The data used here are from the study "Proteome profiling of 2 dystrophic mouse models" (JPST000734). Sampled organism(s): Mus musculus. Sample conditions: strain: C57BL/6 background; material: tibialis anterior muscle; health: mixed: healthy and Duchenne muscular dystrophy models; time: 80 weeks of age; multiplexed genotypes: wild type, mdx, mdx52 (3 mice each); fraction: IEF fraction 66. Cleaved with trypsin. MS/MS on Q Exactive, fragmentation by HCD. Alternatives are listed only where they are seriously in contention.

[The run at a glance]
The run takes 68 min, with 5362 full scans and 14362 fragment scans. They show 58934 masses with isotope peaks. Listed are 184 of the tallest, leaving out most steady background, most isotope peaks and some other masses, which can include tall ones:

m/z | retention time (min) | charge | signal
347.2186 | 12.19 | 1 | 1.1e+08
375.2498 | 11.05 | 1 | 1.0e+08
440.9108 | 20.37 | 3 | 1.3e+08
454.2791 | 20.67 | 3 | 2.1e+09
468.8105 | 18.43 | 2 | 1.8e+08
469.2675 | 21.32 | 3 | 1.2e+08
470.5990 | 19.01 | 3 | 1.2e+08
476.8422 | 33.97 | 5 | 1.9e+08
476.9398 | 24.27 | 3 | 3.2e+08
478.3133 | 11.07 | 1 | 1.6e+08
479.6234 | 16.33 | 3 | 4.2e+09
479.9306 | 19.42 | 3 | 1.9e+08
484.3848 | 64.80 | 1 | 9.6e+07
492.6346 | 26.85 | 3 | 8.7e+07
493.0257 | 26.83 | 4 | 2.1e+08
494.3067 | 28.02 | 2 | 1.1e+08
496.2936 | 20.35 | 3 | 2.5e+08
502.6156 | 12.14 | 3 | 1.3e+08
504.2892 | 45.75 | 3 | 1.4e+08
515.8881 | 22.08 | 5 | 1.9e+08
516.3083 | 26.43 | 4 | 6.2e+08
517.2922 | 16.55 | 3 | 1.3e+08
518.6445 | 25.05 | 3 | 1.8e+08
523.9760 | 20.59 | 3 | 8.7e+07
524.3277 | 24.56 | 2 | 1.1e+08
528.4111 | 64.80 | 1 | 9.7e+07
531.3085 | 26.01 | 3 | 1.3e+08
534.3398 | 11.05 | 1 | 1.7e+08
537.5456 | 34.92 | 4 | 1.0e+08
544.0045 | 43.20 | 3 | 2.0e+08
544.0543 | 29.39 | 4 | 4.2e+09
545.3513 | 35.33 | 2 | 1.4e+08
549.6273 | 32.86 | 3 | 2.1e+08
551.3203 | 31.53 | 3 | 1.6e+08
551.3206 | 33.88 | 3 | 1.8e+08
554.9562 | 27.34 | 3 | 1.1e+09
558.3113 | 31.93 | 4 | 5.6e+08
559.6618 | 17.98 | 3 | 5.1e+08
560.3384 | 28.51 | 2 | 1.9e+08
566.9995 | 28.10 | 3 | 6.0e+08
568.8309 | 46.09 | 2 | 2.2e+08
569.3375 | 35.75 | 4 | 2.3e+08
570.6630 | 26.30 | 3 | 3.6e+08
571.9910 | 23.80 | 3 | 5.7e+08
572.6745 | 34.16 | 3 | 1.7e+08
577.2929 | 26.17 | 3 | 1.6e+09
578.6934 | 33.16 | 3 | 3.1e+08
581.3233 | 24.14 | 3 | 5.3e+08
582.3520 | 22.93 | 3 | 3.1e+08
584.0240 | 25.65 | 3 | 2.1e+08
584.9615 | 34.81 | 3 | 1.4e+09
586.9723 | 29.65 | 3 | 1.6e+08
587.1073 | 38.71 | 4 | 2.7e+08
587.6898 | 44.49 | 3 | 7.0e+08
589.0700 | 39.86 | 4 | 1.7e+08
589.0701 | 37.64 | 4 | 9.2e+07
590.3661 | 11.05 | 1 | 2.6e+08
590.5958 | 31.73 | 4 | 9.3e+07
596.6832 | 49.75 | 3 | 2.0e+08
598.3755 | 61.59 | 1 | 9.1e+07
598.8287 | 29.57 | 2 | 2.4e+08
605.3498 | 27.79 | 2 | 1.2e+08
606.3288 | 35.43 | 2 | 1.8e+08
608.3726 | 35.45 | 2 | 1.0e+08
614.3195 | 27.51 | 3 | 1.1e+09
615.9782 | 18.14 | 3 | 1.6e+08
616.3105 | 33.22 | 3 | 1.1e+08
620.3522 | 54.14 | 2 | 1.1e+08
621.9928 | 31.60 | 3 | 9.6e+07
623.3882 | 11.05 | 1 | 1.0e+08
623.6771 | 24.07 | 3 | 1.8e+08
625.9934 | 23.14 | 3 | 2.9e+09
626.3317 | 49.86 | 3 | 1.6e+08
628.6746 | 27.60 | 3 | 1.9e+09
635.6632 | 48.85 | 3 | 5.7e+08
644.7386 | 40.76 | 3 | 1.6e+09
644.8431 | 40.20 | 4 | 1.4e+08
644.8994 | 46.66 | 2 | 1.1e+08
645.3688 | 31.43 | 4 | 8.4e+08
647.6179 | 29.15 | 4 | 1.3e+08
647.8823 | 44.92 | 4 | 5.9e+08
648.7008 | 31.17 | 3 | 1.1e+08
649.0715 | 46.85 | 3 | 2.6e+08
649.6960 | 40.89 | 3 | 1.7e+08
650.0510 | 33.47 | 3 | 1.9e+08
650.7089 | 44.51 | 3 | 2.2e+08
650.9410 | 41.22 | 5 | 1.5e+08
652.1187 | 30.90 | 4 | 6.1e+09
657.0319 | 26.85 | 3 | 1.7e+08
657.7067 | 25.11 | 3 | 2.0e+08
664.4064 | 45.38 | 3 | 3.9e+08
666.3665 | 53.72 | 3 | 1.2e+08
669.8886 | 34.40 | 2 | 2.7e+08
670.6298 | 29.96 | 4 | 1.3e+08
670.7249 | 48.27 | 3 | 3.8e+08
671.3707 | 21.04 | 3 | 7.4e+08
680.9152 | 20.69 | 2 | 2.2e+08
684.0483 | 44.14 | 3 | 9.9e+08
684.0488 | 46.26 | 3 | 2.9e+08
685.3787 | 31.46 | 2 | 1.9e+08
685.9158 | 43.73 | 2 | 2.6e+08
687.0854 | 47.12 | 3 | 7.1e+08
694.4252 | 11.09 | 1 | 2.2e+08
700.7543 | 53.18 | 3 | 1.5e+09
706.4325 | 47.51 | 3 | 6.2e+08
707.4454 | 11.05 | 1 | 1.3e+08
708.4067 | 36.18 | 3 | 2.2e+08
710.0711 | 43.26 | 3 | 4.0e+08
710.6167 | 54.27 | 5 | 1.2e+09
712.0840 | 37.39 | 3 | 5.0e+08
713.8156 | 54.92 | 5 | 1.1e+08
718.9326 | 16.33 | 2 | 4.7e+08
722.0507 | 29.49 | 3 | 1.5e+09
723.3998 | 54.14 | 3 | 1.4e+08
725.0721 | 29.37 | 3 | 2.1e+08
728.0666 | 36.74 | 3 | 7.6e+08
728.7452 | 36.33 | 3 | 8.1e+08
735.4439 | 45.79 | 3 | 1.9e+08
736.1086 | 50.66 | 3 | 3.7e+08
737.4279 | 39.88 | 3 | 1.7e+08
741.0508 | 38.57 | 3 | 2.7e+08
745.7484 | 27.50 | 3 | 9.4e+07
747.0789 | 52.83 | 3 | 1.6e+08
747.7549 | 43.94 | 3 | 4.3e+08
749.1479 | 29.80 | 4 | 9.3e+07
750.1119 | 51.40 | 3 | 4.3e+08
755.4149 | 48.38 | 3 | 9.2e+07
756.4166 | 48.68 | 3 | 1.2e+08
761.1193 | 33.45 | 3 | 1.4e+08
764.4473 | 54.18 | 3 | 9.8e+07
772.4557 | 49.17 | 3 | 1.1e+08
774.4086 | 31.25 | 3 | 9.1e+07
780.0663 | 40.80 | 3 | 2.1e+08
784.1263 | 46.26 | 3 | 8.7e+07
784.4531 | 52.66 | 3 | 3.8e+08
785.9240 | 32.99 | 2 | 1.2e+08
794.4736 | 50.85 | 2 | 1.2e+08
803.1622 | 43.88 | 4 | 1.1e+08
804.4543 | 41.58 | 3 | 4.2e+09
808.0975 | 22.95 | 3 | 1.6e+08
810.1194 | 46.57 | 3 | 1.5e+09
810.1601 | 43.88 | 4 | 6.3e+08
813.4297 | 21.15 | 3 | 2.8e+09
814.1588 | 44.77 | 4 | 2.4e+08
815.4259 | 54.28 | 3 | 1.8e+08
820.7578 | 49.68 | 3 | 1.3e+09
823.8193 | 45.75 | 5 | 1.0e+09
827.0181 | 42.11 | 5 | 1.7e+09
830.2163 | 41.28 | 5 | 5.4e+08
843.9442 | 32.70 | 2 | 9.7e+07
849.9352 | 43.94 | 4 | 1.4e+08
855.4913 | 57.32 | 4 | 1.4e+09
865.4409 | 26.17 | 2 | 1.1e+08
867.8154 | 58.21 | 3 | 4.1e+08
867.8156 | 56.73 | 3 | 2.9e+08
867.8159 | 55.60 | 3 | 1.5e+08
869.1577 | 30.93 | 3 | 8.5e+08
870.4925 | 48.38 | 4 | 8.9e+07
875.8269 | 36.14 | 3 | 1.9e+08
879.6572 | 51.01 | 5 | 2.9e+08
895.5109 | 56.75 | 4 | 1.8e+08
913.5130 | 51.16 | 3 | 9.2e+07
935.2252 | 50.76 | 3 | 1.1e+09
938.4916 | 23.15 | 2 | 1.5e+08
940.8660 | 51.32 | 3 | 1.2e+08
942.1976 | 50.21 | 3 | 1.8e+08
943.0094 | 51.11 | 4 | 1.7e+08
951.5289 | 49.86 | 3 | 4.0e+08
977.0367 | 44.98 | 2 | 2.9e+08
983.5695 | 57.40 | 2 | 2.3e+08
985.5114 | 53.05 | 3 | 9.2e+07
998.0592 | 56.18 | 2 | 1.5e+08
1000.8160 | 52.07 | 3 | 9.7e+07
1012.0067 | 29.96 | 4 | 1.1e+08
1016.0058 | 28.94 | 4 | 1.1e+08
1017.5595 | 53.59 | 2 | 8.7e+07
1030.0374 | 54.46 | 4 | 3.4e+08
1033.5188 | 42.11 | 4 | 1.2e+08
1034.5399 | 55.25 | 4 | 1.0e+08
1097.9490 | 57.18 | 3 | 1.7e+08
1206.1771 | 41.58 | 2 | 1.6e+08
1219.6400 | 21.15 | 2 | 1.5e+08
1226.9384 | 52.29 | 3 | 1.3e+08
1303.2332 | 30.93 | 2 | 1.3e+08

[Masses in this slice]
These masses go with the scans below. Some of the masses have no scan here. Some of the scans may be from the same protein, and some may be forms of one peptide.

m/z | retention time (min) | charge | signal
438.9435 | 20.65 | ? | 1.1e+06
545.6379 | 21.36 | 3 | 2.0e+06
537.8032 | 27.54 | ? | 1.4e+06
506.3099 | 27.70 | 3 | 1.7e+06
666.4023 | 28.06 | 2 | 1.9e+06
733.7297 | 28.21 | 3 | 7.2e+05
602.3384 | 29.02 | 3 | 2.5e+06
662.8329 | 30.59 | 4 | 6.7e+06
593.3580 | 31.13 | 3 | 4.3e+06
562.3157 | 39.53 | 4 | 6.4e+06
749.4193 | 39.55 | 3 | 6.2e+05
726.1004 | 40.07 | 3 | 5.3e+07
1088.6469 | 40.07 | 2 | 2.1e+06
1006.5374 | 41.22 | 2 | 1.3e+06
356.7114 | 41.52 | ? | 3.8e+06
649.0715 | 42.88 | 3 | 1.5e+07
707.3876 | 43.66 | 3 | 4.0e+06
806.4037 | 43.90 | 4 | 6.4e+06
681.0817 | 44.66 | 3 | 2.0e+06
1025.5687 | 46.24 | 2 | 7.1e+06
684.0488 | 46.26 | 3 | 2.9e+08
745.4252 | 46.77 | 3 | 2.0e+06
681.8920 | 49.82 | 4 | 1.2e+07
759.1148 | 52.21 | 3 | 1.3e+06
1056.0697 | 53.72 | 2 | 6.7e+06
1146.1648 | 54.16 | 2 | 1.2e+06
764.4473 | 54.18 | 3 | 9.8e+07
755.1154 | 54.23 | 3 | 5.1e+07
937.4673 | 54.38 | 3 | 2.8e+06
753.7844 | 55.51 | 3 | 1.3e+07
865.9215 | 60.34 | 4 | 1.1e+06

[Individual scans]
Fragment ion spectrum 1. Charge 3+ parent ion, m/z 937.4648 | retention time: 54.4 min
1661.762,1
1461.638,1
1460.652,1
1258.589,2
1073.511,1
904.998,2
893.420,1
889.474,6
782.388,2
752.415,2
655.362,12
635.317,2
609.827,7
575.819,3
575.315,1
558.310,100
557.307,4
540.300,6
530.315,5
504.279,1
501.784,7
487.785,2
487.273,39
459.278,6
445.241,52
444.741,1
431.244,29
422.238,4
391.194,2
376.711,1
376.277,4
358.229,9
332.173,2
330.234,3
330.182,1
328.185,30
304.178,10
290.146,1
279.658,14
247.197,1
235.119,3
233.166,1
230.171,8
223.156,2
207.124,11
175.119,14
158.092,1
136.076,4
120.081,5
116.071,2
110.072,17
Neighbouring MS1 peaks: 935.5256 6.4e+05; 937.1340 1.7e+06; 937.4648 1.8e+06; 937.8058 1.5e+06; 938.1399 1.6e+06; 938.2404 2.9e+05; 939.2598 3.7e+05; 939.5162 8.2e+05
Match: (tmt)-QEAPPHIFSISDNAYQFMLTDR isolated at M+1 - 40%; or (tmt)-QEAPPHIFSISDN(deam)AYQFMLTDR - 10%
From: Myosin-4 (Myh4, Q5SX39) (or a close relative), if the peptide is right
Peak assignments (top candidate): immonium H at 110.072, immonium F at 120.081, immonium Y at 136.076, y1-17 at 158.092, y1 at 175.119, internal PH-28 at 207.124, intact tag at 230.171, internal PH at 235.119, y2 at 290.146, a1 at 330.234, internal PPH at 332.173, b1 at 358.229, y3 at 391.194, b6^2 at 445.241, a2 at 459.278, b2 at 487.273, b7^2 at 501.784, y4 at 504.279, a3 at 530.315, b3-18 at 540.300, b3 at 558.310, b8^2 at 575.315, b8^2 M+1 at 575.819, b9-18^2 at 609.827, y5 at 635.317, b4 at 655.362, b5 at 752.415, y6 at 782.388, b6 at 889.474, y7-17 at 893.420, y8 at 1073.511, y10 at 1258.589, y12 at 1460.652

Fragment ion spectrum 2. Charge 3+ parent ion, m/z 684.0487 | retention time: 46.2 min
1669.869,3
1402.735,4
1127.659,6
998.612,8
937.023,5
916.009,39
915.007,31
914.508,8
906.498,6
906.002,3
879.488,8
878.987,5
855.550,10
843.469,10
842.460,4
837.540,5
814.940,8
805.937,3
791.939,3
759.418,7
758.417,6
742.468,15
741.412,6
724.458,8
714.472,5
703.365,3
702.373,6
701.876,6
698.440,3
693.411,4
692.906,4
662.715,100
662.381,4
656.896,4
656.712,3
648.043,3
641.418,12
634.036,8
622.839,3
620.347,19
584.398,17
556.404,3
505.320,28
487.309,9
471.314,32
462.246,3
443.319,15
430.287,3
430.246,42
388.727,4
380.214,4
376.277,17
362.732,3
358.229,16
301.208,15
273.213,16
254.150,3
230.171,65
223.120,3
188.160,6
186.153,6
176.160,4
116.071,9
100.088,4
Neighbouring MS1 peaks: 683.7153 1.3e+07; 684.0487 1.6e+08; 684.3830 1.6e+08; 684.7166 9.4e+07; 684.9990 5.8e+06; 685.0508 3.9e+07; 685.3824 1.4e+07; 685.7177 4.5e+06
Match: (tmt)-AGLLGTLE(me)EM(ox)RDEK(tmt) - 85%
From: Myosin-4 (Myh4, Q5SX39)
Peak assignments: intact tag at 230.171, a1 at 273.213, b1 at 301.208, b2 at 358.229, y1 at 376.277, y4-17^2 at 380.214, y4^2 at 388.727, y5-64^2 at 430.246, a3 at 443.319, y5^2 at 462.246, b3 at 471.314, y2-18 at 487.309, y2 at 505.320, a4 at 556.404, b4 at 584.398, y3 at 620.347, b5 at 641.418, p-64^3 at 662.715, a6 at 714.472, b6-18 at 724.458, b6 at 742.468, y4-17 at 759.418, b7-18 at 837.540, b7 at 855.550, b8 at 998.612, b9 at 1127.659, y10-64 at 1402.735

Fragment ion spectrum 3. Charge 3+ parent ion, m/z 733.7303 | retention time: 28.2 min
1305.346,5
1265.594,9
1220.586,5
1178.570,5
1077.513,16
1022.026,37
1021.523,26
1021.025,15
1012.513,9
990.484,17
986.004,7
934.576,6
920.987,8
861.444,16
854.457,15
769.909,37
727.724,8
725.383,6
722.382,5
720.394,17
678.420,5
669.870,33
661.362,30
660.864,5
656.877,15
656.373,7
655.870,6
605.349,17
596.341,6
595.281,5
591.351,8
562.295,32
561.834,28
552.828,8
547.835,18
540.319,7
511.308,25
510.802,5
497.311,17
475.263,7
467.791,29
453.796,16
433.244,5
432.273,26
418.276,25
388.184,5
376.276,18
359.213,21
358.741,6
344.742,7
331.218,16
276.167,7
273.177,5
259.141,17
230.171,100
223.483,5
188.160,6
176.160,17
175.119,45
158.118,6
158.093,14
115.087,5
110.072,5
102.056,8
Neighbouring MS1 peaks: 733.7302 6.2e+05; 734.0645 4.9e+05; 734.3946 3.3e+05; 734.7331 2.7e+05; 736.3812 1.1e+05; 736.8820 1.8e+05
Match: (tmt)-EK(tmt)FASTSEEAVSAQTR - 99%
From: CAP-Gly domain-containing linker protein 1 (Clip1, Q922J3)
Peak assignments: immonium E at 102.056, y1-17 at 158.093, y1 at 175.119, intact tag at 230.171, y2-17 at 259.141, y2 at 276.167, a1 at 331.218, b2^2 at 358.741, b1 at 359.213, internal SAQT at 388.184, b3^2 at 432.273, b4^2 at 467.791, y4 at 475.263, b5^2 at 511.308, b6-18^2 at 552.828, b6^2 at 561.834, y5 at 562.295, b7-18^2 at 596.341, b7^2 at 605.349, b8-18^2 at 660.864, y6 at 661.362, b8^2 at 669.870, b9-18^2 at 725.383, p-18^3 at 727.724, b10^2 at 769.909, y8 at 861.444, y15^2 at 920.987, b4 at 934.576, y9 at 990.484, y10 at 1077.513, y11 at 1178.570, y12 at 1265.594

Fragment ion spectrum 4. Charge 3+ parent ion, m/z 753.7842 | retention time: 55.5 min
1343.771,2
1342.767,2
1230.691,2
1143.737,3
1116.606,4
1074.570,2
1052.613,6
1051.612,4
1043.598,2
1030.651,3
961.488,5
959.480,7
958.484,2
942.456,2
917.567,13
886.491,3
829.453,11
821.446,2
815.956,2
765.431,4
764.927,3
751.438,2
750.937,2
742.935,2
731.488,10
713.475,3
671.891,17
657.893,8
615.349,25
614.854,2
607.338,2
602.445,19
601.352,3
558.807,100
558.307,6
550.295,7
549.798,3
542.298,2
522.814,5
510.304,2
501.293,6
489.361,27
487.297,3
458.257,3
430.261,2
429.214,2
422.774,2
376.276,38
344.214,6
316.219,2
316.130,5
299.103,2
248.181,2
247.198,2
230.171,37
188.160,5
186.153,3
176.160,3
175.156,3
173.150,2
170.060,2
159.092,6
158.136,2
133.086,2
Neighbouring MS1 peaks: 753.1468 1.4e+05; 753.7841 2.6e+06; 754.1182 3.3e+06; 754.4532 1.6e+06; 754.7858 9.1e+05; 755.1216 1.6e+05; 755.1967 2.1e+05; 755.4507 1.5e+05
Match: (tmt)-NNGK(tmt)EDLIWEILK(tmt) - 99%
From: Serotransferrin (Tf, Q921I1)
Peak assignments: immonium W at 159.092, intact tag at 230.171, internal WE at 316.130, a1 at 316.219, b1 at 344.214, y1 at 376.276, internal IWE at 429.214, a2 at 430.261, b2 at 458.257, y2 at 489.361, b5^2 at 501.293, internal LIWE at 542.298, b6-18^2 at 549.798, b6-17^2 at 550.295, b6^2 at 558.807, y3 at 602.445, b7^2 at 615.349, b8^2 at 671.891, y4-18 at 713.475, y4 at 731.488, b9^2 at 764.927, b9^2 M+1 at 765.431, b10^2 at 829.453, y5 at 917.567, y6 at 1030.651, b6 at 1116.606, y7 at 1143.737, b8 at 1342.767, b8 M+1 at 1343.771

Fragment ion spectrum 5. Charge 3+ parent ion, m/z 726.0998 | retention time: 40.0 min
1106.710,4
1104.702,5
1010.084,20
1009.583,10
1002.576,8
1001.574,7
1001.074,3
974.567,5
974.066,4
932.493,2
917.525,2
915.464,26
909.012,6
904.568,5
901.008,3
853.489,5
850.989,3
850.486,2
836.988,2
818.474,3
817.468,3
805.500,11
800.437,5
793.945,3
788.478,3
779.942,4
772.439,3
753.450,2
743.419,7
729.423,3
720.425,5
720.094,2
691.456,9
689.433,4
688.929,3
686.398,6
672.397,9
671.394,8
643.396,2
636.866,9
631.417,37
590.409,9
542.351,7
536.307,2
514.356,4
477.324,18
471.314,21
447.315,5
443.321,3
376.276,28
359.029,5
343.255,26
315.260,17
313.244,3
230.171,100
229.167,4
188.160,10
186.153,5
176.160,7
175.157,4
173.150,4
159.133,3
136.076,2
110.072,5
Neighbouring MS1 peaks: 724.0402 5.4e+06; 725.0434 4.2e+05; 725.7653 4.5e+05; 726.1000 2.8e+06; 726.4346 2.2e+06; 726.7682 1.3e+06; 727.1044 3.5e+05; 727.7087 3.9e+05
Match: (tmt)-LQAEEDK(tmt)VNTLTK(tmt) - 99%
From: Myosin-4 (Myh4, Q5SX39) (or a close relative)
Peak assignments: intact tag at 230.171, a1 at 315.260, b1 at 343.255, y1 at 376.276, a2 at 443.321, b2 at 471.314, y2 at 477.324, a3 at 514.356, b3 at 542.351, y3 at 590.409, y7^2 at 631.417, b7^2 at 636.866, a4 at 643.396, b4 at 671.394, b8^2 at 686.398, y8^2 at 688.929, y8^2 M+1 at 689.433, y4 at 691.456, p-18^3 at 720.094, p-17^3 at 720.425, b9^2 at 743.419, y9^2 at 753.450, a5 at 772.439, y5-17 at 788.478, b10^2 at 793.945, b5 at 800.437, y5 at 805.500, b11^2 at 850.486, b11^2 M+1 at 850.989, y11^2 at 853.489, b12^2 at 901.008, y6 at 904.568, y12-17^2 at 909.012, b6 at 915.464, y12^2 at 917.525

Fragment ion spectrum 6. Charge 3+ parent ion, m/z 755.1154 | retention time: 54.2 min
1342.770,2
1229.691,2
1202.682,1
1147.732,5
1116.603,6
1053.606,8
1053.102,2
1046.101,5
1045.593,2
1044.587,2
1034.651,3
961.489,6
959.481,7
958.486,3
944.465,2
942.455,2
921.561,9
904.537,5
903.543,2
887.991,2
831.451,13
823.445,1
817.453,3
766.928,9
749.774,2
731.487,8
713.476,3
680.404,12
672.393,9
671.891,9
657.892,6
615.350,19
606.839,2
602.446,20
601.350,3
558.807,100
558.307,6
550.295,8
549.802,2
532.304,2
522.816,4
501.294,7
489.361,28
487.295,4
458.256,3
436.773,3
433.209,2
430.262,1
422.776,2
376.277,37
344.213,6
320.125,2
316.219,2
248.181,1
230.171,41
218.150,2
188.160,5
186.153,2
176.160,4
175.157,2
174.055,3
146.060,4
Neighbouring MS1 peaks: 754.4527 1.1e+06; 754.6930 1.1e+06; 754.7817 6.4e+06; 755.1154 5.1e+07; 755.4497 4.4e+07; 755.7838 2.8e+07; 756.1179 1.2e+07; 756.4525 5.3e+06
Compared with scan 4, the neutral mass is about 3.99 Da heavier. The peaks in common include scan 4's b6^2, b7^2, b8, b8^2, y1, y2, y3 and y4. Moved by the same mass, divided by the ion's charge: scan 4's b9^2 to 766.928, b10^2 to 831.451, y5 to 921.561, y6 to 1034.651, y7 to 1147.732.
Match: (tmt)-NNGK(tmt)EDLIW(kyn)EILK(tmt) - 90%
From: Serotransferrin (Tf, Q921I1)
Peak assignments: intact tag at 230.171, a1 at 316.219, internal W(kyn)E at 320.125, b1 at 344.213, y1 at 376.277, a2 at 430.262, internal IW(kyn)E at 433.209, b4^2 at 436.773, b2 at 458.256, y2 at 489.361, b5^2 at 501.294, b6-18^2 at 549.802, b6-17^2 at 550.295, b6^2 at 558.807, y3 at 602.446, b7-17^2 at 606.839, b7^2 at 615.350, b8^2 at 671.891, b8^2 M+1 at 672.393, y4-18 at 713.476, y4 at 731.487, b9^2 at 766.928, b10^2 at 831.451, b11^2 at 887.991, y11^2 at 903.543, y5-17 at 904.537, y5 at 921.561, y6 at 1034.651, b6 at 1116.603, y7 at 1147.732, b7 at 1229.691, b8 at 1342.770

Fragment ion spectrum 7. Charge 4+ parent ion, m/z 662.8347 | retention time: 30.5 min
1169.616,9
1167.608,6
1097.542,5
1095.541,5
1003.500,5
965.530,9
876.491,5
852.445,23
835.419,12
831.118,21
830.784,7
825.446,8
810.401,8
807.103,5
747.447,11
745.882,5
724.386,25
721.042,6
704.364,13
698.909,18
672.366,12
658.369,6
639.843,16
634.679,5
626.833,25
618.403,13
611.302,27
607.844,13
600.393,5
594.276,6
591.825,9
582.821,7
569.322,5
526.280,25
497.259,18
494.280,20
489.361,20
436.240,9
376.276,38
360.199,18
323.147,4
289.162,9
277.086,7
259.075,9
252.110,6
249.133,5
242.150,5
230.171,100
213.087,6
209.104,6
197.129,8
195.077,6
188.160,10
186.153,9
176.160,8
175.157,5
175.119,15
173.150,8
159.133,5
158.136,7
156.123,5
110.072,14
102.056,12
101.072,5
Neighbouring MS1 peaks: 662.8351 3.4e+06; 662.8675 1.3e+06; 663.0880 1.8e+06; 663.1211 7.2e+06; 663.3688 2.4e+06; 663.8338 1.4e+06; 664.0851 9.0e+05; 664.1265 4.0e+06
Match: (tmt)-K(tmt)M(diox)EGDLNEM(ox)EIQLNHANR - 85%
From: Myosin-4 (Myh4, Q5SX39) (or a close relative)
Peak assignments: immonium Q at 101.072, immonium E at 102.056, immonium H at 110.072, y1 at 175.119, intact tag at 230.171, y4^2 at 249.133, y2 at 289.162, internal NHA at 323.147, y3 at 360.199, y4 at 497.259, b5^2 at 526.280, b6^2 at 582.821, y5-17 at 594.276, y5 at 611.302, b7^2 at 639.843, b8^2 at 704.364, y6 at 724.386, y7-17 at 835.419, y7 at 852.445, y8 at 965.530

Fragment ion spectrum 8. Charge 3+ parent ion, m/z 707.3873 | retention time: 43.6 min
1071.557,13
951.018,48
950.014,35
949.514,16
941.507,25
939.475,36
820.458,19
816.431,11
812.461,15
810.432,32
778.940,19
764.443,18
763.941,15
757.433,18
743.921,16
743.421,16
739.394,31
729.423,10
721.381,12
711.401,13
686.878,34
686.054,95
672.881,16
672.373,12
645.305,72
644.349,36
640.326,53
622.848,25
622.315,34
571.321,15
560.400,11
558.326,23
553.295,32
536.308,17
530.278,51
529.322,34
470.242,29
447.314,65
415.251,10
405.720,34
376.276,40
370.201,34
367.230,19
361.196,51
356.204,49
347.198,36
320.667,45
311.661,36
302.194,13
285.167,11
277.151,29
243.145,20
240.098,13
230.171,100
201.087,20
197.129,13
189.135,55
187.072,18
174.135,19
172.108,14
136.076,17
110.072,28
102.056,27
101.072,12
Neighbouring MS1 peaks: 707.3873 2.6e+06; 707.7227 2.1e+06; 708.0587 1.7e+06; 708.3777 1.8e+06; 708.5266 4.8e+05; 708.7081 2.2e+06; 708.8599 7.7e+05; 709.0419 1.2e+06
Match: (tmt)-GQDDLK(tmt)EQLAM(ox)VER(me) - 85%; or (tmt)-GQDDLK(tmt)EQLAM(ox)VE(me)R - 5%
From: Myosin-4 (Myh4, Q5SX39)
Peak assignments (top candidate): immonium Q at 101.072, immonium E at 102.056, y1-17 at 172.108, y1 at 189.135, intact tag at 230.171, b2 at 415.251, b3 at 530.278, b6^2 at 558.326, y5-64 at 571.321, b7^2 at 622.848, b4 at 645.305, y9-18^2 at 672.881, p-64^3 at 686.054, b8^2 at 686.878, y10-18^2 at 729.423, b9^2 at 743.421, b9^2 M+1 at 743.921, b10^2 at 778.940, y7-64 at 812.461, y8-64 at 941.507

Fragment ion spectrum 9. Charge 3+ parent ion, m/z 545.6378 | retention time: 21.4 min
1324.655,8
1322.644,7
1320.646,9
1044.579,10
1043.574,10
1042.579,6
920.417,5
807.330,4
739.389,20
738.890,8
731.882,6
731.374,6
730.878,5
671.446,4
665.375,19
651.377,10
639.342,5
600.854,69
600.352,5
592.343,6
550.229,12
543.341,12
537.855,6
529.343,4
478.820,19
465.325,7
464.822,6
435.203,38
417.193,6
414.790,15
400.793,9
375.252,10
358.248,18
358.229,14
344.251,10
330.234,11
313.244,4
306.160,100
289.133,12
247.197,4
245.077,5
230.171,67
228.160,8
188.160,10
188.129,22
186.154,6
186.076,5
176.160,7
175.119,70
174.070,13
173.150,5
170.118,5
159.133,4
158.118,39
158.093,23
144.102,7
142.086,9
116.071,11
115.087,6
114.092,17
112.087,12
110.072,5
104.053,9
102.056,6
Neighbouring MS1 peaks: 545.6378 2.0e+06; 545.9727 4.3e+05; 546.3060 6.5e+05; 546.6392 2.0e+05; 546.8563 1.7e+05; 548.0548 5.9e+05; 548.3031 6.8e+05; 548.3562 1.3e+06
Match: (tmt)-QK(tmt)LQEDEMR - 99%
From: UBX domain-containing protein 1 (Ubxn1, Q922Y1)
Peak assignments: immonium E at 102.056, immonium M at 104.053, immonium R-17 at 112.087, y1-17 at 158.093, y1 at 175.119, intact tag at 230.171, internal ED at 245.077, y2-17 at 289.133, y2 at 306.160, a1 at 330.234, b1 at 358.229, b2^2 at 358.248, b3^2 at 414.790, y3-18 at 417.193, y3 at 435.203, b4^2 at 478.820, b5^2 at 543.341, y4 at 550.229, b6-17^2 at 592.343, b6^2 at 600.854, y8^2 at 639.342, b7^2 at 665.375, y6 at 807.330, y7 at 920.417

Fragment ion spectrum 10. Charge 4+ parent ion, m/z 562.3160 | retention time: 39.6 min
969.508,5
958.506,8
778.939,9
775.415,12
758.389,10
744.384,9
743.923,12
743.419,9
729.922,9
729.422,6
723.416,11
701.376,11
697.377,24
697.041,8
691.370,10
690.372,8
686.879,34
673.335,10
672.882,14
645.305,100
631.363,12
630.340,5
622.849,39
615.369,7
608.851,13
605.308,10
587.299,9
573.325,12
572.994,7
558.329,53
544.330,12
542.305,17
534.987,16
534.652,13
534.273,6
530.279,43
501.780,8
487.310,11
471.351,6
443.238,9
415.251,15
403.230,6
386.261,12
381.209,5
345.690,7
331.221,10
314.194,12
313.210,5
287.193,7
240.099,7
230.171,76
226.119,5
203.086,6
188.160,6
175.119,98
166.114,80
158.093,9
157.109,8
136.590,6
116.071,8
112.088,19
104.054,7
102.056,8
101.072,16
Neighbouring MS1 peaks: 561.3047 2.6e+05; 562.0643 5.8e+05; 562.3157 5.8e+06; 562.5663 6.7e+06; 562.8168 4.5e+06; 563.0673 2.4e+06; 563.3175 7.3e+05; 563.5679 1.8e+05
Against scan 8, the neutral mass is about 126.09 Da heavier. The peaks in common include scan 8's b2, b3, b4, b6^2, b7^2, b8^2, b9^2 and b10^2.
Match: (tmt)-GQDDLK(tmt)EQLAMVERR - 99%
From: Myosin-4 (Myh4, Q5SX39)
Peak assignments: immonium Q at 101.072, immonium E at 102.056, immonium M at 104.054, immonium R-17 at 112.088, y1-18 at 157.109, y1-17 at 158.093, y2^2 at 166.114, y1 at 175.119, internal AM at 203.086, intact tag at 230.171, b1 at 287.193, y2-18 at 313.210, y2-17 at 314.194, y2 at 331.221, y5^2 at 345.690, y6^2 at 381.209, b2 at 415.251, y3-17 at 443.238, internal LK(tmt) at 471.351, internal K(tmt)E at 487.310, y8^2 at 501.780, b3 at 530.279, y11^3 at 534.652, y11^3 M+1 at 534.987, y4-17 at 542.305, b6^2 at 558.329, y12^3 at 572.994, y12^3 M+1 at 573.325, internal K(tmt)EQ at 615.369, b7^2 at 622.849, b4 at 645.305, b8^2 at 686.879, y5 at 690.372, b9^2 at 743.419, b9^2 M+1 at 743.923, y6-17 at 744.384, b5 at 758.389, b10^2 at 778.939

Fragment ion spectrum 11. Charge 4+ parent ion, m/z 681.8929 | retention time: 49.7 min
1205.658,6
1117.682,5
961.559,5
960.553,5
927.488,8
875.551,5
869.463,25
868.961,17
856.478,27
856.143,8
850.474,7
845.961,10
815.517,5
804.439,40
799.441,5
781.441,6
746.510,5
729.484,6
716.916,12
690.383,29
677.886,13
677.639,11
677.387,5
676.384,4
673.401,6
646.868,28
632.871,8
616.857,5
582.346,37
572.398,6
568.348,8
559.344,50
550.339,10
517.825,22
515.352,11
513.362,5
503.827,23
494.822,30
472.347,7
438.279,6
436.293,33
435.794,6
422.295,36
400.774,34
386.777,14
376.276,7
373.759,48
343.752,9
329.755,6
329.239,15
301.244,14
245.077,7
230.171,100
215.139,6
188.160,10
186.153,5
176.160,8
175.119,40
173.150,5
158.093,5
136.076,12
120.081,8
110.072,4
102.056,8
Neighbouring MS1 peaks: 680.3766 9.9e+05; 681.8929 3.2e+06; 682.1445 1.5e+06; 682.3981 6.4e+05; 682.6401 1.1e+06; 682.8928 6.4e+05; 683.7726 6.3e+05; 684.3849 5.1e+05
Match: (tmt)-VK(tmt)NAYEESLDQ(deam)LETLK(tmt)R - 99%
From: Myosin-4 (Myh4, Q5SX39)
Peak assignments: immonium E at 102.056, immonium Y at 136.076, y1-17 at 158.093, y1 at 175.119, internal TL at 215.139, intact tag at 230.171, internal DQ(deam) at 245.077, a1 at 301.244, b1 at 329.239, b2^2 at 343.752, y4^2 at 373.759, b3^2 at 400.774, b4^2 at 436.293, y5^2 at 438.279, y6^2 at 494.822, y2-17 at 515.352, b5^2 at 517.825, y7-18^2 at 550.339, y7^2 at 559.344, internal TLK(tmt) at 572.398, b6^2 at 582.346, y8^2 at 616.857, b7^2 at 646.868, y9^2 at 673.401, p-18^4 at 677.387, p-17^4 at 677.639, p-17^4 M+1 at 677.886, b8^2 at 690.383, y10^2 at 716.916, y4-17 at 729.484, y4 at 746.510, y11^2 at 781.441, y16^3 at 799.441, b10^2 at 804.439, y12^2 at 845.961, b11^2 at 868.961, b11^2 M+1 at 869.463, y5 at 875.551, y13^2 at 927.488, y7 at 1117.682

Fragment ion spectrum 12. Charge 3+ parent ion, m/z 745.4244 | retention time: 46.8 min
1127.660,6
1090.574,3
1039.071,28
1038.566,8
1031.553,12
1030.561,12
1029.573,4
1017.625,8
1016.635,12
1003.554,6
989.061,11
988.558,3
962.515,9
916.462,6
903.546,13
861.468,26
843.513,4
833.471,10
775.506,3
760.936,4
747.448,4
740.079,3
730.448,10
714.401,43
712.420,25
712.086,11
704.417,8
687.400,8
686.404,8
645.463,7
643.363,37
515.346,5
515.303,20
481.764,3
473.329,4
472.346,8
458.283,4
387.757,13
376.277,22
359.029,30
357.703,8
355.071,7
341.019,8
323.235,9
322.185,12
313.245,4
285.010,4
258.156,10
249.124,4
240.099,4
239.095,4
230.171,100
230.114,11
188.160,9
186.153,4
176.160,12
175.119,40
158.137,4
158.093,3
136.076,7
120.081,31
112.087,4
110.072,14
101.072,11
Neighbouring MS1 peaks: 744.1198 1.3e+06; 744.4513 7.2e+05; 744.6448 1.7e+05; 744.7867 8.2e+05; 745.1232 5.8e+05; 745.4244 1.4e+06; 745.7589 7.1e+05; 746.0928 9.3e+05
Match: (tmt)-GK(succ)QAFTQQIEELK(tmt)R - 90%
From: Myosin-4 (Myh4, Q5SX39) (or a close relative)
Peak assignments: immonium Q at 101.072, immonium R-17 at 112.087, immonium F at 120.081, y1-17 at 158.093, y1 at 175.119, internal TQ at 230.114, intact tag at 230.171, internal FT at 249.124, b2^2 at 258.156, b3^2 at 322.185, y3^2 at 323.235, b4^2 at 357.703, y4^2 at 387.757, b6^2 at 481.764, b2 at 515.303, y2-17 at 515.346, b3 at 643.363, y3 at 645.463, a4 at 686.404, y9^2 at 687.400, b4 at 714.401, y10^2 at 760.936, a5 at 833.471, b5 at 861.468, y5 at 903.546, b6 at 962.515, y6 at 1016.635, b7 at 1090.574, y7-17 at 1127.660

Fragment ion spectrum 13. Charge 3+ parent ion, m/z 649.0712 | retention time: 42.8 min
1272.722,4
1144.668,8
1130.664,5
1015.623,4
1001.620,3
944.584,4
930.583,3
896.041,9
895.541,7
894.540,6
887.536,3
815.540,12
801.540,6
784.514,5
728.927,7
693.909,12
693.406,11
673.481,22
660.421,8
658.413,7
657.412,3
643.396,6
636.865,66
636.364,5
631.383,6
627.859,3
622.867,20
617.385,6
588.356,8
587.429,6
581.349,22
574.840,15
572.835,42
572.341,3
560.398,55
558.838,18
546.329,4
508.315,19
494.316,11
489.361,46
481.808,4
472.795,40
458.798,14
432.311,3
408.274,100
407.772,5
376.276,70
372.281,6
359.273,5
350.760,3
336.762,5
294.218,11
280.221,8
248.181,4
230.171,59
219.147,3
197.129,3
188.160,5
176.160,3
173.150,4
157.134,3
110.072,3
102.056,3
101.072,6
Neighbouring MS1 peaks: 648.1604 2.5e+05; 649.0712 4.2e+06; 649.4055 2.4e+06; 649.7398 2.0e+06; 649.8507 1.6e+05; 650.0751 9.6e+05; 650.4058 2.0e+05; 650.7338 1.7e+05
Match: unassigned

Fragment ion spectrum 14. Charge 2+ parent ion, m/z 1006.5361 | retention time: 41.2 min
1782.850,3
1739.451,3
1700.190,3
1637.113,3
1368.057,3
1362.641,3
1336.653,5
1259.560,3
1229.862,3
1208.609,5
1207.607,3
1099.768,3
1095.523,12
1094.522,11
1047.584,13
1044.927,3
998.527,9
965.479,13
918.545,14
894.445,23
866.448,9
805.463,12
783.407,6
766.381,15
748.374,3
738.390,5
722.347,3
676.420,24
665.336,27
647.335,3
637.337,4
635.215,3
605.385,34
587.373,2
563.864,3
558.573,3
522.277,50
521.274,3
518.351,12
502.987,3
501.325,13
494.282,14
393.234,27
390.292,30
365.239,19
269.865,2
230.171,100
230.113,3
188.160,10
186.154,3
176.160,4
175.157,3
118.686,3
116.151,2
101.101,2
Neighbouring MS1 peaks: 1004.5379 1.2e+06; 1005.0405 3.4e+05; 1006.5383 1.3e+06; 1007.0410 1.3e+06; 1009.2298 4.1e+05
Match: not identified

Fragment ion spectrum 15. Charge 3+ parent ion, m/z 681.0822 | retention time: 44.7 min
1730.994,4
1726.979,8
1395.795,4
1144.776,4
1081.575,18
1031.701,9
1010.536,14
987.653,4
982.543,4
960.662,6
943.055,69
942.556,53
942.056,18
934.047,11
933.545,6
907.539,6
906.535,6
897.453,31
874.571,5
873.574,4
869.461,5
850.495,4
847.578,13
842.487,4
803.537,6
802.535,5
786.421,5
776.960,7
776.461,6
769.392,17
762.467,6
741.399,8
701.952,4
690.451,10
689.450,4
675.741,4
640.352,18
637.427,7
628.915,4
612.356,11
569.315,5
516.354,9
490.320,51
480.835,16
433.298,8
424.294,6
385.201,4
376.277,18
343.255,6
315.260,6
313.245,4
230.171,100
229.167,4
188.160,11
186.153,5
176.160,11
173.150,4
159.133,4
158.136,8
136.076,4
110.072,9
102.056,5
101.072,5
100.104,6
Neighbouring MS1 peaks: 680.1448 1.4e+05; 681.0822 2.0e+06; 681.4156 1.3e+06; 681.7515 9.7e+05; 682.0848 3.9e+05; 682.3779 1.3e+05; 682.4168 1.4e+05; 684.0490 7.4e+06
Match: (tmt)-LD(-h2o)EAEQLALK(tmt)GGK(tmt) - 40%; or (tmt)-LD(-h2o)EAEQIALK(tmt)GGK(tmt) - 40%; or (tmt)-LDE(-h2o)AEQLALK(tmt)GGK(tmt) - 5%
From: Myosin-4 (Myh4, Q5SX39) (or a close relative)
Peak assignments (top candidate): immonium Q at 101.072, immonium E at 102.056, intact tag at 230.171, a1 at 315.260, b1 at 343.255, y1 at 376.277, y4^2 at 424.294, y2 at 433.298, y5^2 at 480.835, y3 at 490.320, y6^2 at 516.354, b3 at 569.315, a4 at 612.356, b4 at 640.352, a5 at 741.399, b5 at 769.392, b10^2 at 776.461, b10^2 M+1 at 776.960, y4 at 847.578, a6 at 869.461, b6 at 897.453, y5 at 960.662, a7 at 982.543, b7 at 1010.536, y6 at 1031.701, b8 at 1081.575, y7 at 1144.776

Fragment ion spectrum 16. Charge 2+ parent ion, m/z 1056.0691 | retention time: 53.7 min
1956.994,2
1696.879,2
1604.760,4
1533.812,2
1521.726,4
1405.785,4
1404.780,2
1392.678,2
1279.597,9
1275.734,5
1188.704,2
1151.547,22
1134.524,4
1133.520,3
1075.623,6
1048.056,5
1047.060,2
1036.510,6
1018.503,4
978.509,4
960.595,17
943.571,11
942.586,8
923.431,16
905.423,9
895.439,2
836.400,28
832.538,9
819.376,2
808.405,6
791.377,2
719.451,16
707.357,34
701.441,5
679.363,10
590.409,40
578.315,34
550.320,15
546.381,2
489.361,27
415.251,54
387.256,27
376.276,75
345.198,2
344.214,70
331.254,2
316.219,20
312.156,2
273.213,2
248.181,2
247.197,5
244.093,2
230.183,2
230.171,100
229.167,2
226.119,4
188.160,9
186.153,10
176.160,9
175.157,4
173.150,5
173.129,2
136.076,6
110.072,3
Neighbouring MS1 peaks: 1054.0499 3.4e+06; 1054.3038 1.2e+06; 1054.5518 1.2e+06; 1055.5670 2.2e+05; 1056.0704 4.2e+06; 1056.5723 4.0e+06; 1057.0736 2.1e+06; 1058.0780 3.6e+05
Match: (tmt)-NAYEESLDQLETLK(tmt) - 99%
From: Myosin-4 (Myh4, Q5SX39) (or a close relative)
Peak assignments: immonium Y at 136.076, intact tag at 230.171, internal DQ at 244.093, a1 at 316.219, b1 at 344.214, y1 at 376.276, a2 at 387.256, b2 at 415.251, y2 at 489.361, a3 at 550.320, b3 at 578.315, y3 at 590.409, a4 at 679.363, y4-18 at 701.441, b4 at 707.357, y4 at 719.451, a5 at 808.405, b5-17 at 819.376, y5 at 832.538, b5 at 836.400, a6 at 895.439, b6-18 at 905.423, b6 at 923.431, y6-18 at 942.586, y6-17 at 943.571, y6 at 960.595, b7-18 at 1018.503, b7 at 1036.510, p-18^2 at 1047.060, y7 at 1075.623, b8-17 at 1134.524, b8 at 1151.547, y8 at 1188.704, y9 at 1275.734, b9 at 1279.597, b10 at 1392.678, y10 at 1404.780, b11 at 1521.726, y11 at 1533.812, b12-18 at 1604.760, y12 at 1696.879

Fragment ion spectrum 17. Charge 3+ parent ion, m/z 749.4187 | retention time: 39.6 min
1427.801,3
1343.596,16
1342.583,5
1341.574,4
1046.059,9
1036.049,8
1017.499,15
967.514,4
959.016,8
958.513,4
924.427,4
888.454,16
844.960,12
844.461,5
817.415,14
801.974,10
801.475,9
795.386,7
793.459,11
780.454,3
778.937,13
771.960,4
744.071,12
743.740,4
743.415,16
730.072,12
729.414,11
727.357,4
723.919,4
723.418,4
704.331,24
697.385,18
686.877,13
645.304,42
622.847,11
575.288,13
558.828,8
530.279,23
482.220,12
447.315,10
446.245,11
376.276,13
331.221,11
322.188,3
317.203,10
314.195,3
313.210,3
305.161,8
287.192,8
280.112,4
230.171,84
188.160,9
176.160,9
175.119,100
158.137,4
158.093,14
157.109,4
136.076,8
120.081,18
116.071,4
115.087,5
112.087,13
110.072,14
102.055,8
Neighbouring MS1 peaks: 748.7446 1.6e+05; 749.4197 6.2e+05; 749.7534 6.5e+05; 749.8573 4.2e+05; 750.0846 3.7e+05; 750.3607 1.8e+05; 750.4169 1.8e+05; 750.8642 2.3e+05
Same neutral mass as scan 10, in a different charge state and at about the same time. The peaks in common include scan 10's b3, b4, b7^2, b8^2, b9^2, b10^2, y1 and y2.
Match: (tmt)-GQDDLK(tmt)EQLAMVERR - 99%
From: Myosin-4 (Myh4, Q5SX39)
Peak assignments: immonium E at 102.055, immonium R-17 at 112.087, y1-18 at 157.109, y1-17 at 158.093, y1 at 175.119, intact tag at 230.171, b1 at 287.192, y2-18 at 313.210, y2-17 at 314.195, y2 at 331.221, b3 at 530.279, b7^2 at 622.847, b4 at 645.304, b8^2 at 686.877, b9^2 at 743.415, p-17^3 at 743.740, p-17^3 M+1 at 744.071, b10^2 at 778.937, y11^2 at 801.475, y11^2 M+1 at 801.974, b11^2 at 844.461, b13^2 at 958.513, b13^2 M+1 at 959.016
Probable co-eluting peptide: (tmt)-SEEELAEC(cam)FR (2+), giving y2 at 322.188, b2 at 446.245, y3 at 482.220, b3 at 575.288, b4 at 704.331, y6 at 795.386, b5 at 817.415, b6 at 888.454, y7 at 924.427, b7 at 1017.499

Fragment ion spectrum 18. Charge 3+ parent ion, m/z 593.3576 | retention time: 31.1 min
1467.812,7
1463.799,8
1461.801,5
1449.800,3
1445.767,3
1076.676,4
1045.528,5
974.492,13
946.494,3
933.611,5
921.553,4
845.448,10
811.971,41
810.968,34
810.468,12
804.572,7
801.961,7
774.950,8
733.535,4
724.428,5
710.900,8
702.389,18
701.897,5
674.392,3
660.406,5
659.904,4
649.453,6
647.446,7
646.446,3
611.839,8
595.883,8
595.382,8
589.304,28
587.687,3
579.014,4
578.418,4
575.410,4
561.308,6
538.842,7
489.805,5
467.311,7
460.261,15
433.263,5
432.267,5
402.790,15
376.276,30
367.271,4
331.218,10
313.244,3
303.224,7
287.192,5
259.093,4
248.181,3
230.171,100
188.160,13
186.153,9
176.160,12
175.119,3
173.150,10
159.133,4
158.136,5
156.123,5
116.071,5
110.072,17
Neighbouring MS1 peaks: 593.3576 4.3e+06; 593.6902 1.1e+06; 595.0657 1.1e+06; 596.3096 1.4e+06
Match: unknown

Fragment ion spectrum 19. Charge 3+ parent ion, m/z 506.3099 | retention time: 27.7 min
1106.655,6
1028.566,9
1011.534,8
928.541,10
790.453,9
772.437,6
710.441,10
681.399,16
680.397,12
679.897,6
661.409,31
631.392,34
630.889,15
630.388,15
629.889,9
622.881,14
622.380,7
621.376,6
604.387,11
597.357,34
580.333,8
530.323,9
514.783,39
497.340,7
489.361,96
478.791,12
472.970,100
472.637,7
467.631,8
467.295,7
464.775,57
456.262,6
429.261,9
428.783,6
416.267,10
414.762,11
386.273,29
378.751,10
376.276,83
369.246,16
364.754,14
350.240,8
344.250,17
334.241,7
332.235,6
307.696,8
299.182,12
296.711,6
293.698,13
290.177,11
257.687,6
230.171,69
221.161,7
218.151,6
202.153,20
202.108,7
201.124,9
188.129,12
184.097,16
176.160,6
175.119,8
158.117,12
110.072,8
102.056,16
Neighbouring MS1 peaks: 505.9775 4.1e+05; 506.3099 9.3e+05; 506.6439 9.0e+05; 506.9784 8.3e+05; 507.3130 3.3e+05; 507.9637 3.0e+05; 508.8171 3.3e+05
Match: (tmt)-RK(succ)LEGDLK(tmt) - 90%
From: Myosin-4 (Myh4, Q5SX39) (or a close relative)
Peak assignments: immonium E at 102.056, intact tag at 230.171, b2-17^2 at 299.182, b2^2 at 307.696, y1 at 376.276, b1 at 386.273, y2 at 489.361, b6^2 at 514.783, b2-17 at 597.357, y3 at 604.387, y4 at 661.409, b3-17 at 710.441, y5-18 at 772.437, y5 at 790.453, b6-17 at 1011.534, b6 at 1028.566

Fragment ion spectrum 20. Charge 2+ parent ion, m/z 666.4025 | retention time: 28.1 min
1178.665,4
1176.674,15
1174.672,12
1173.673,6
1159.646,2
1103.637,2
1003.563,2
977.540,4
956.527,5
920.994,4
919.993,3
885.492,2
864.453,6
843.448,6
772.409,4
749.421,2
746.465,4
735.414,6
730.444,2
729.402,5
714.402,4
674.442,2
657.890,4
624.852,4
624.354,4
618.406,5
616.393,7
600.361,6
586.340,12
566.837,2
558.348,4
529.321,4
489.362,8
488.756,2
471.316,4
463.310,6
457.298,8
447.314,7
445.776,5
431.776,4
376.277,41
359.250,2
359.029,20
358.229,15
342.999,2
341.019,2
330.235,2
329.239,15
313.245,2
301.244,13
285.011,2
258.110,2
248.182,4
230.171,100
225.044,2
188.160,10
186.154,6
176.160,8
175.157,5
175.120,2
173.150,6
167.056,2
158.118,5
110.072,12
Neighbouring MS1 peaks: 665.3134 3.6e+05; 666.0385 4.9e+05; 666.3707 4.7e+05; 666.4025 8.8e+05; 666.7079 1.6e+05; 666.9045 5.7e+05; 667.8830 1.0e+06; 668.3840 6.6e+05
Match: (tmt)-VQEQELK(tmt) - 98%
From: MICOS complex subunit Mic60 (Immt, Q8CAQ8)
Peak assignments: intact tag at 230.171, a1 at 301.244, b1 at 329.239, y1-17 at 359.250, y1 at 376.277, b2 at 457.298, y2 at 489.362, a3 at 558.348, b3 at 586.340, y3 at 618.406, p-17^2 at 657.890, b4 at 714.402, y4 at 746.465, b5 at 843.448, b6 at 956.527, y6 at 1003.563

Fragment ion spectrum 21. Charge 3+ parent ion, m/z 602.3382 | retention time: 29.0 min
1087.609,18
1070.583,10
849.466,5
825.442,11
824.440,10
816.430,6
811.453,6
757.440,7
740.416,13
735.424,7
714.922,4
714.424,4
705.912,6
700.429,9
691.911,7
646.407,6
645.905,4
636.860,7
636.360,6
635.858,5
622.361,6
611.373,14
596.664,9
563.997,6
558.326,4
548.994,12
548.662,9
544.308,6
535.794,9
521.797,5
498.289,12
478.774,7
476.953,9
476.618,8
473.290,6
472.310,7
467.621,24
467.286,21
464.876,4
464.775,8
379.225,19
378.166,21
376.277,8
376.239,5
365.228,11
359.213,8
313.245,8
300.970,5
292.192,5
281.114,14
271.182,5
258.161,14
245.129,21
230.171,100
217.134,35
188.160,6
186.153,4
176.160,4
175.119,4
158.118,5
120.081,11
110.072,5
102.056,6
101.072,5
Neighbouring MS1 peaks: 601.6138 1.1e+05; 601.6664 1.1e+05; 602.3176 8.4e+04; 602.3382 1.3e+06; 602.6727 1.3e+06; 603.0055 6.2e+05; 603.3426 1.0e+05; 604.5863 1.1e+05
Match: (tmt)-ERIEAQNK(tmt)PFD - 99%
From: Myosin-4 (Myh4, Q5SX39) (or a close relative)
Peak assignments: immonium Q at 101.072, immonium E at 102.056, immonium F at 120.081, intact tag at 230.171, b2^2 at 258.161, y2 at 281.114, b1 at 359.213, y3 at 378.166, b4^2 at 379.225, b6^2 at 478.774, b2-17 at 498.289, b7^2 at 535.794, p-17^3 at 596.664, b3-17 at 611.373, b8-17^2 at 705.912, b8^2 at 714.424, b8^2 M+1 at 714.922, y4 at 735.424, b4-17 at 740.416, b4 at 757.440, b5-17 at 811.453, y5 at 849.466, b7 at 1070.583

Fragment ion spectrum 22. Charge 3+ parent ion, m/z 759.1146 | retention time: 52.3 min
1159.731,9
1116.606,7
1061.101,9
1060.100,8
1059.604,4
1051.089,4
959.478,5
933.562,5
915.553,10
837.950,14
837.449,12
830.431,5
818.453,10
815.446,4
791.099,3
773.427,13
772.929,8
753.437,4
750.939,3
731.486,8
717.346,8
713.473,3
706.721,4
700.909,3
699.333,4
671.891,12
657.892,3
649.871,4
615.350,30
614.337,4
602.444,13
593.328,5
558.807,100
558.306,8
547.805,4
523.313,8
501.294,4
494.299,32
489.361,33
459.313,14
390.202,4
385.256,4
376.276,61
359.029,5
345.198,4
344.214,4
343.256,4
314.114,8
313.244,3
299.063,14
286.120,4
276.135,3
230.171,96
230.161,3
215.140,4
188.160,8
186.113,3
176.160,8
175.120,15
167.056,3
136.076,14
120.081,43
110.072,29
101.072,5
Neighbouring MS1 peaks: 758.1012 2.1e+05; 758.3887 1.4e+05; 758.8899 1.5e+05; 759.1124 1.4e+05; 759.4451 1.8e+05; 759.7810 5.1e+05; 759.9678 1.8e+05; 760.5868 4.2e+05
Relative to scan 4, the neutral mass is about 15.99 Da heavier. Shared peaks include scan 4's b6, b6^2, b7^2, b8^2, y1, y2, y3 and y4. Moved by the same mass, divided by the ion's charge: scan 4's b9^2 to 772.929, b10^2 to 837.449, y5 to 933.562, y7 to 1159.731.
Match: (tmt)-NNGK(tmt)EDLIW(ox)EILK(tmt) - 90%
From: Serotransferrin (Tf, Q921I1)
Peak assignments: intact tag at 230.171, b1 at 344.214, y1 at 376.276, y2 at 489.361, b5^2 at 501.294, b6^2 at 558.807, y3 at 602.444, b7^2 at 615.350, b8^2 at 671.891, y4-18 at 713.473, y4 at 731.486, p-17^3 at 753.437, b9^2 at 772.929, b9^2 M+1 at 773.427, b10^2 at 837.449, b10^2 M+1 at 837.950, y5-18 at 915.553, y5 at 933.562, b6 at 1116.606, y7 at 1159.731

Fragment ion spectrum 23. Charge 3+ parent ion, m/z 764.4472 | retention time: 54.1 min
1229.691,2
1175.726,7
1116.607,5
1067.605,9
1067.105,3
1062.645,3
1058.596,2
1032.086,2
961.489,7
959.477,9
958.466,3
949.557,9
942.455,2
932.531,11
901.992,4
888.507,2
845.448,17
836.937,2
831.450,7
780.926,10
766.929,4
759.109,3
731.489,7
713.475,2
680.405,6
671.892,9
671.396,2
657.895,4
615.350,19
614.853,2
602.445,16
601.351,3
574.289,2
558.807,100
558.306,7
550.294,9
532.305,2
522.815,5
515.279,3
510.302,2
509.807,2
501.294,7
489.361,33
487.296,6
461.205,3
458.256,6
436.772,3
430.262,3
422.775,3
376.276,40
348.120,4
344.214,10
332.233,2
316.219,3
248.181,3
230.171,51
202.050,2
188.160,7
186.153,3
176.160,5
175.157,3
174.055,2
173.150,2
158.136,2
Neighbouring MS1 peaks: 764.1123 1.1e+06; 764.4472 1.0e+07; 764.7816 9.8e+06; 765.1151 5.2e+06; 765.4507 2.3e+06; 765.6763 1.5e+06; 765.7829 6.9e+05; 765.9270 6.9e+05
Compared with scan 4, this peptide measures about 31.99 Da heavier. Shared peaks include that scan's b6, b6^2, b7^2, b8^2, y1, y2, y3 and y4. Moved by the same mass, divided by the ion's charge: scan 4's b9^2 to 780.926, b10^2 to 845.448, y5 to 949.557, y6 to 1062.645, y7 to 1175.726.
Match: (tmt)-NNGK(tmt)EDLIW(diox)EILK(tmt) - 90%
From: Serotransferrin (Tf, Q921I1)
Peak assignments: intact tag at 230.171, a1 at 316.219, b1 at 344.214, internal W(diox)E at 348.120, y1 at 376.276, a2 at 430.262, b4^2 at 436.772, b2 at 458.256, internal IW(diox)E at 461.205, y2 at 489.361, b5^2 at 501.294, b3 at 515.279, y6-18^2 at 522.815, b6-17^2 at 550.294, b6^2 at 558.807, internal LIW(diox)E at 574.289, y3 at 602.445, b7^2 at 615.350, b8^2 at 671.892, y4-18 at 713.475, y4 at 731.489, b9^2 at 780.926, b10-17^2 at 836.937, b10^2 at 845.448, b11^2 at 901.992, y5-17 at 932.531, y5 at 949.557, y6 at 1062.645, b6 at 1116.607, y7 at 1175.726, b7 at 1229.691

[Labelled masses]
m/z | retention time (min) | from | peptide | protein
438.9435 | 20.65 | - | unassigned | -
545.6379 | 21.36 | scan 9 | (tmt)-QK(tmt)LQEDEMR | Ubxn1
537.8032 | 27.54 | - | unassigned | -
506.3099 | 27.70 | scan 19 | (tmt)-RK(succ)LEGDLK(tmt) | Myh4 (or a close relative)
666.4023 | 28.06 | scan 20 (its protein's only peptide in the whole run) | (tmt)-VQEQELK(tmt) | Immt (rests on one peptide)
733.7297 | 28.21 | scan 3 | (tmt)-EK(tmt)FASTSEEAVSAQTR | Clip1
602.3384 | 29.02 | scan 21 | (tmt)-ERIEAQNK(tmt)PFD | Myh4 (or a close relative)
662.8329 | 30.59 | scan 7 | (tmt)-K(tmt)M(diox)EGDLNEM(ox)EIQLNHANR | Myh4 (or a close relative)
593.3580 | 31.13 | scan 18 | unassigned | -
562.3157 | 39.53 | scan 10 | (tmt)-GQDDLK(tmt)EQLAMVERR | Myh4
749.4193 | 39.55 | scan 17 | (tmt)-GQDDLK(tmt)EQLAMVERR | Myh4
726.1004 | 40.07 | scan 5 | (tmt)-LQAEEDK(tmt)VNTLTK(tmt) | Myh4 (or a close relative)
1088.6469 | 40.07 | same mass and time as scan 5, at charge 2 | (tmt)-LQAEEDK(tmt)VNTLTK(tmt) | Myh4 (or a close relative)
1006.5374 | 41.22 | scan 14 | unassigned | -
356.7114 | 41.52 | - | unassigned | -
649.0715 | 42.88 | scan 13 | unassigned | -
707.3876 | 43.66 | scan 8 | (tmt)-GQDDLK(tmt)EQLAM(ox)VER(me) (site uncertain) | Myh4
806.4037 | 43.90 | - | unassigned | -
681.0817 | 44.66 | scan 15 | (tmt)-LD(-h2o)EAEQLALK(tmt)GGK(tmt) (site uncertain) | Myh4 (or a close relative)
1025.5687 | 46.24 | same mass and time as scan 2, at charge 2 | (tmt)-AGLLGTLE(me)EM(ox)RDEK(tmt) | Myh4
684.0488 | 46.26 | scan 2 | (tmt)-AGLLGTLE(me)EM(ox)RDEK(tmt) | Myh4
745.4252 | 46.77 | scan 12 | (tmt)-GK(succ)QAFTQQIEELK(tmt)R | Myh4 (or a close relative)
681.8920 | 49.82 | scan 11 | (tmt)-VK(tmt)NAYEESLDQ(deam)LETLK(tmt)R | Myh4
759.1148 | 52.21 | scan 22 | (tmt)-NNGK(tmt)EDLIW(ox)EILK(tmt) | Tf
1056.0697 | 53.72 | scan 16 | (tmt)-NAYEESLDQLETLK(tmt) | Myh4 (or a close relative)
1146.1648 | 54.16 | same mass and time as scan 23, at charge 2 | (tmt)-NNGK(tmt)EDLIW(diox)EILK(tmt) | Tf
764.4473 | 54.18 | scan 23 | (tmt)-NNGK(tmt)EDLIW(diox)EILK(tmt) | Tf
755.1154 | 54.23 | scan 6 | (tmt)-NNGK(tmt)EDLIW(kyn)EILK(tmt) | Tf
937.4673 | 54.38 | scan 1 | (tmt)-QEAPPHIFSISDNAYQFMLTDR isolated at M+1 (only a guess) | Myh4 (or a close relative), if the peptide is right
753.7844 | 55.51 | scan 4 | (tmt)-NNGK(tmt)EDLIWEILK(tmt) | Tf
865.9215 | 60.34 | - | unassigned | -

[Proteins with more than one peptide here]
- Scans 2, 5, 7, 8, 10, 11, 12, 15, 16, 17, 19 and 21: 11 peptides of Myosin-4 (Myh4, Q5SX39). These scans cover residues 23-33, 771-784, 1014-1026, 1057-1064, 1308-1321, 1488-1504, 1621-1638, 1667-1681 and 1801-1813 of its 1939 residues. 7 of the peptides could also come from a close relative. Scan 1 may belong here too.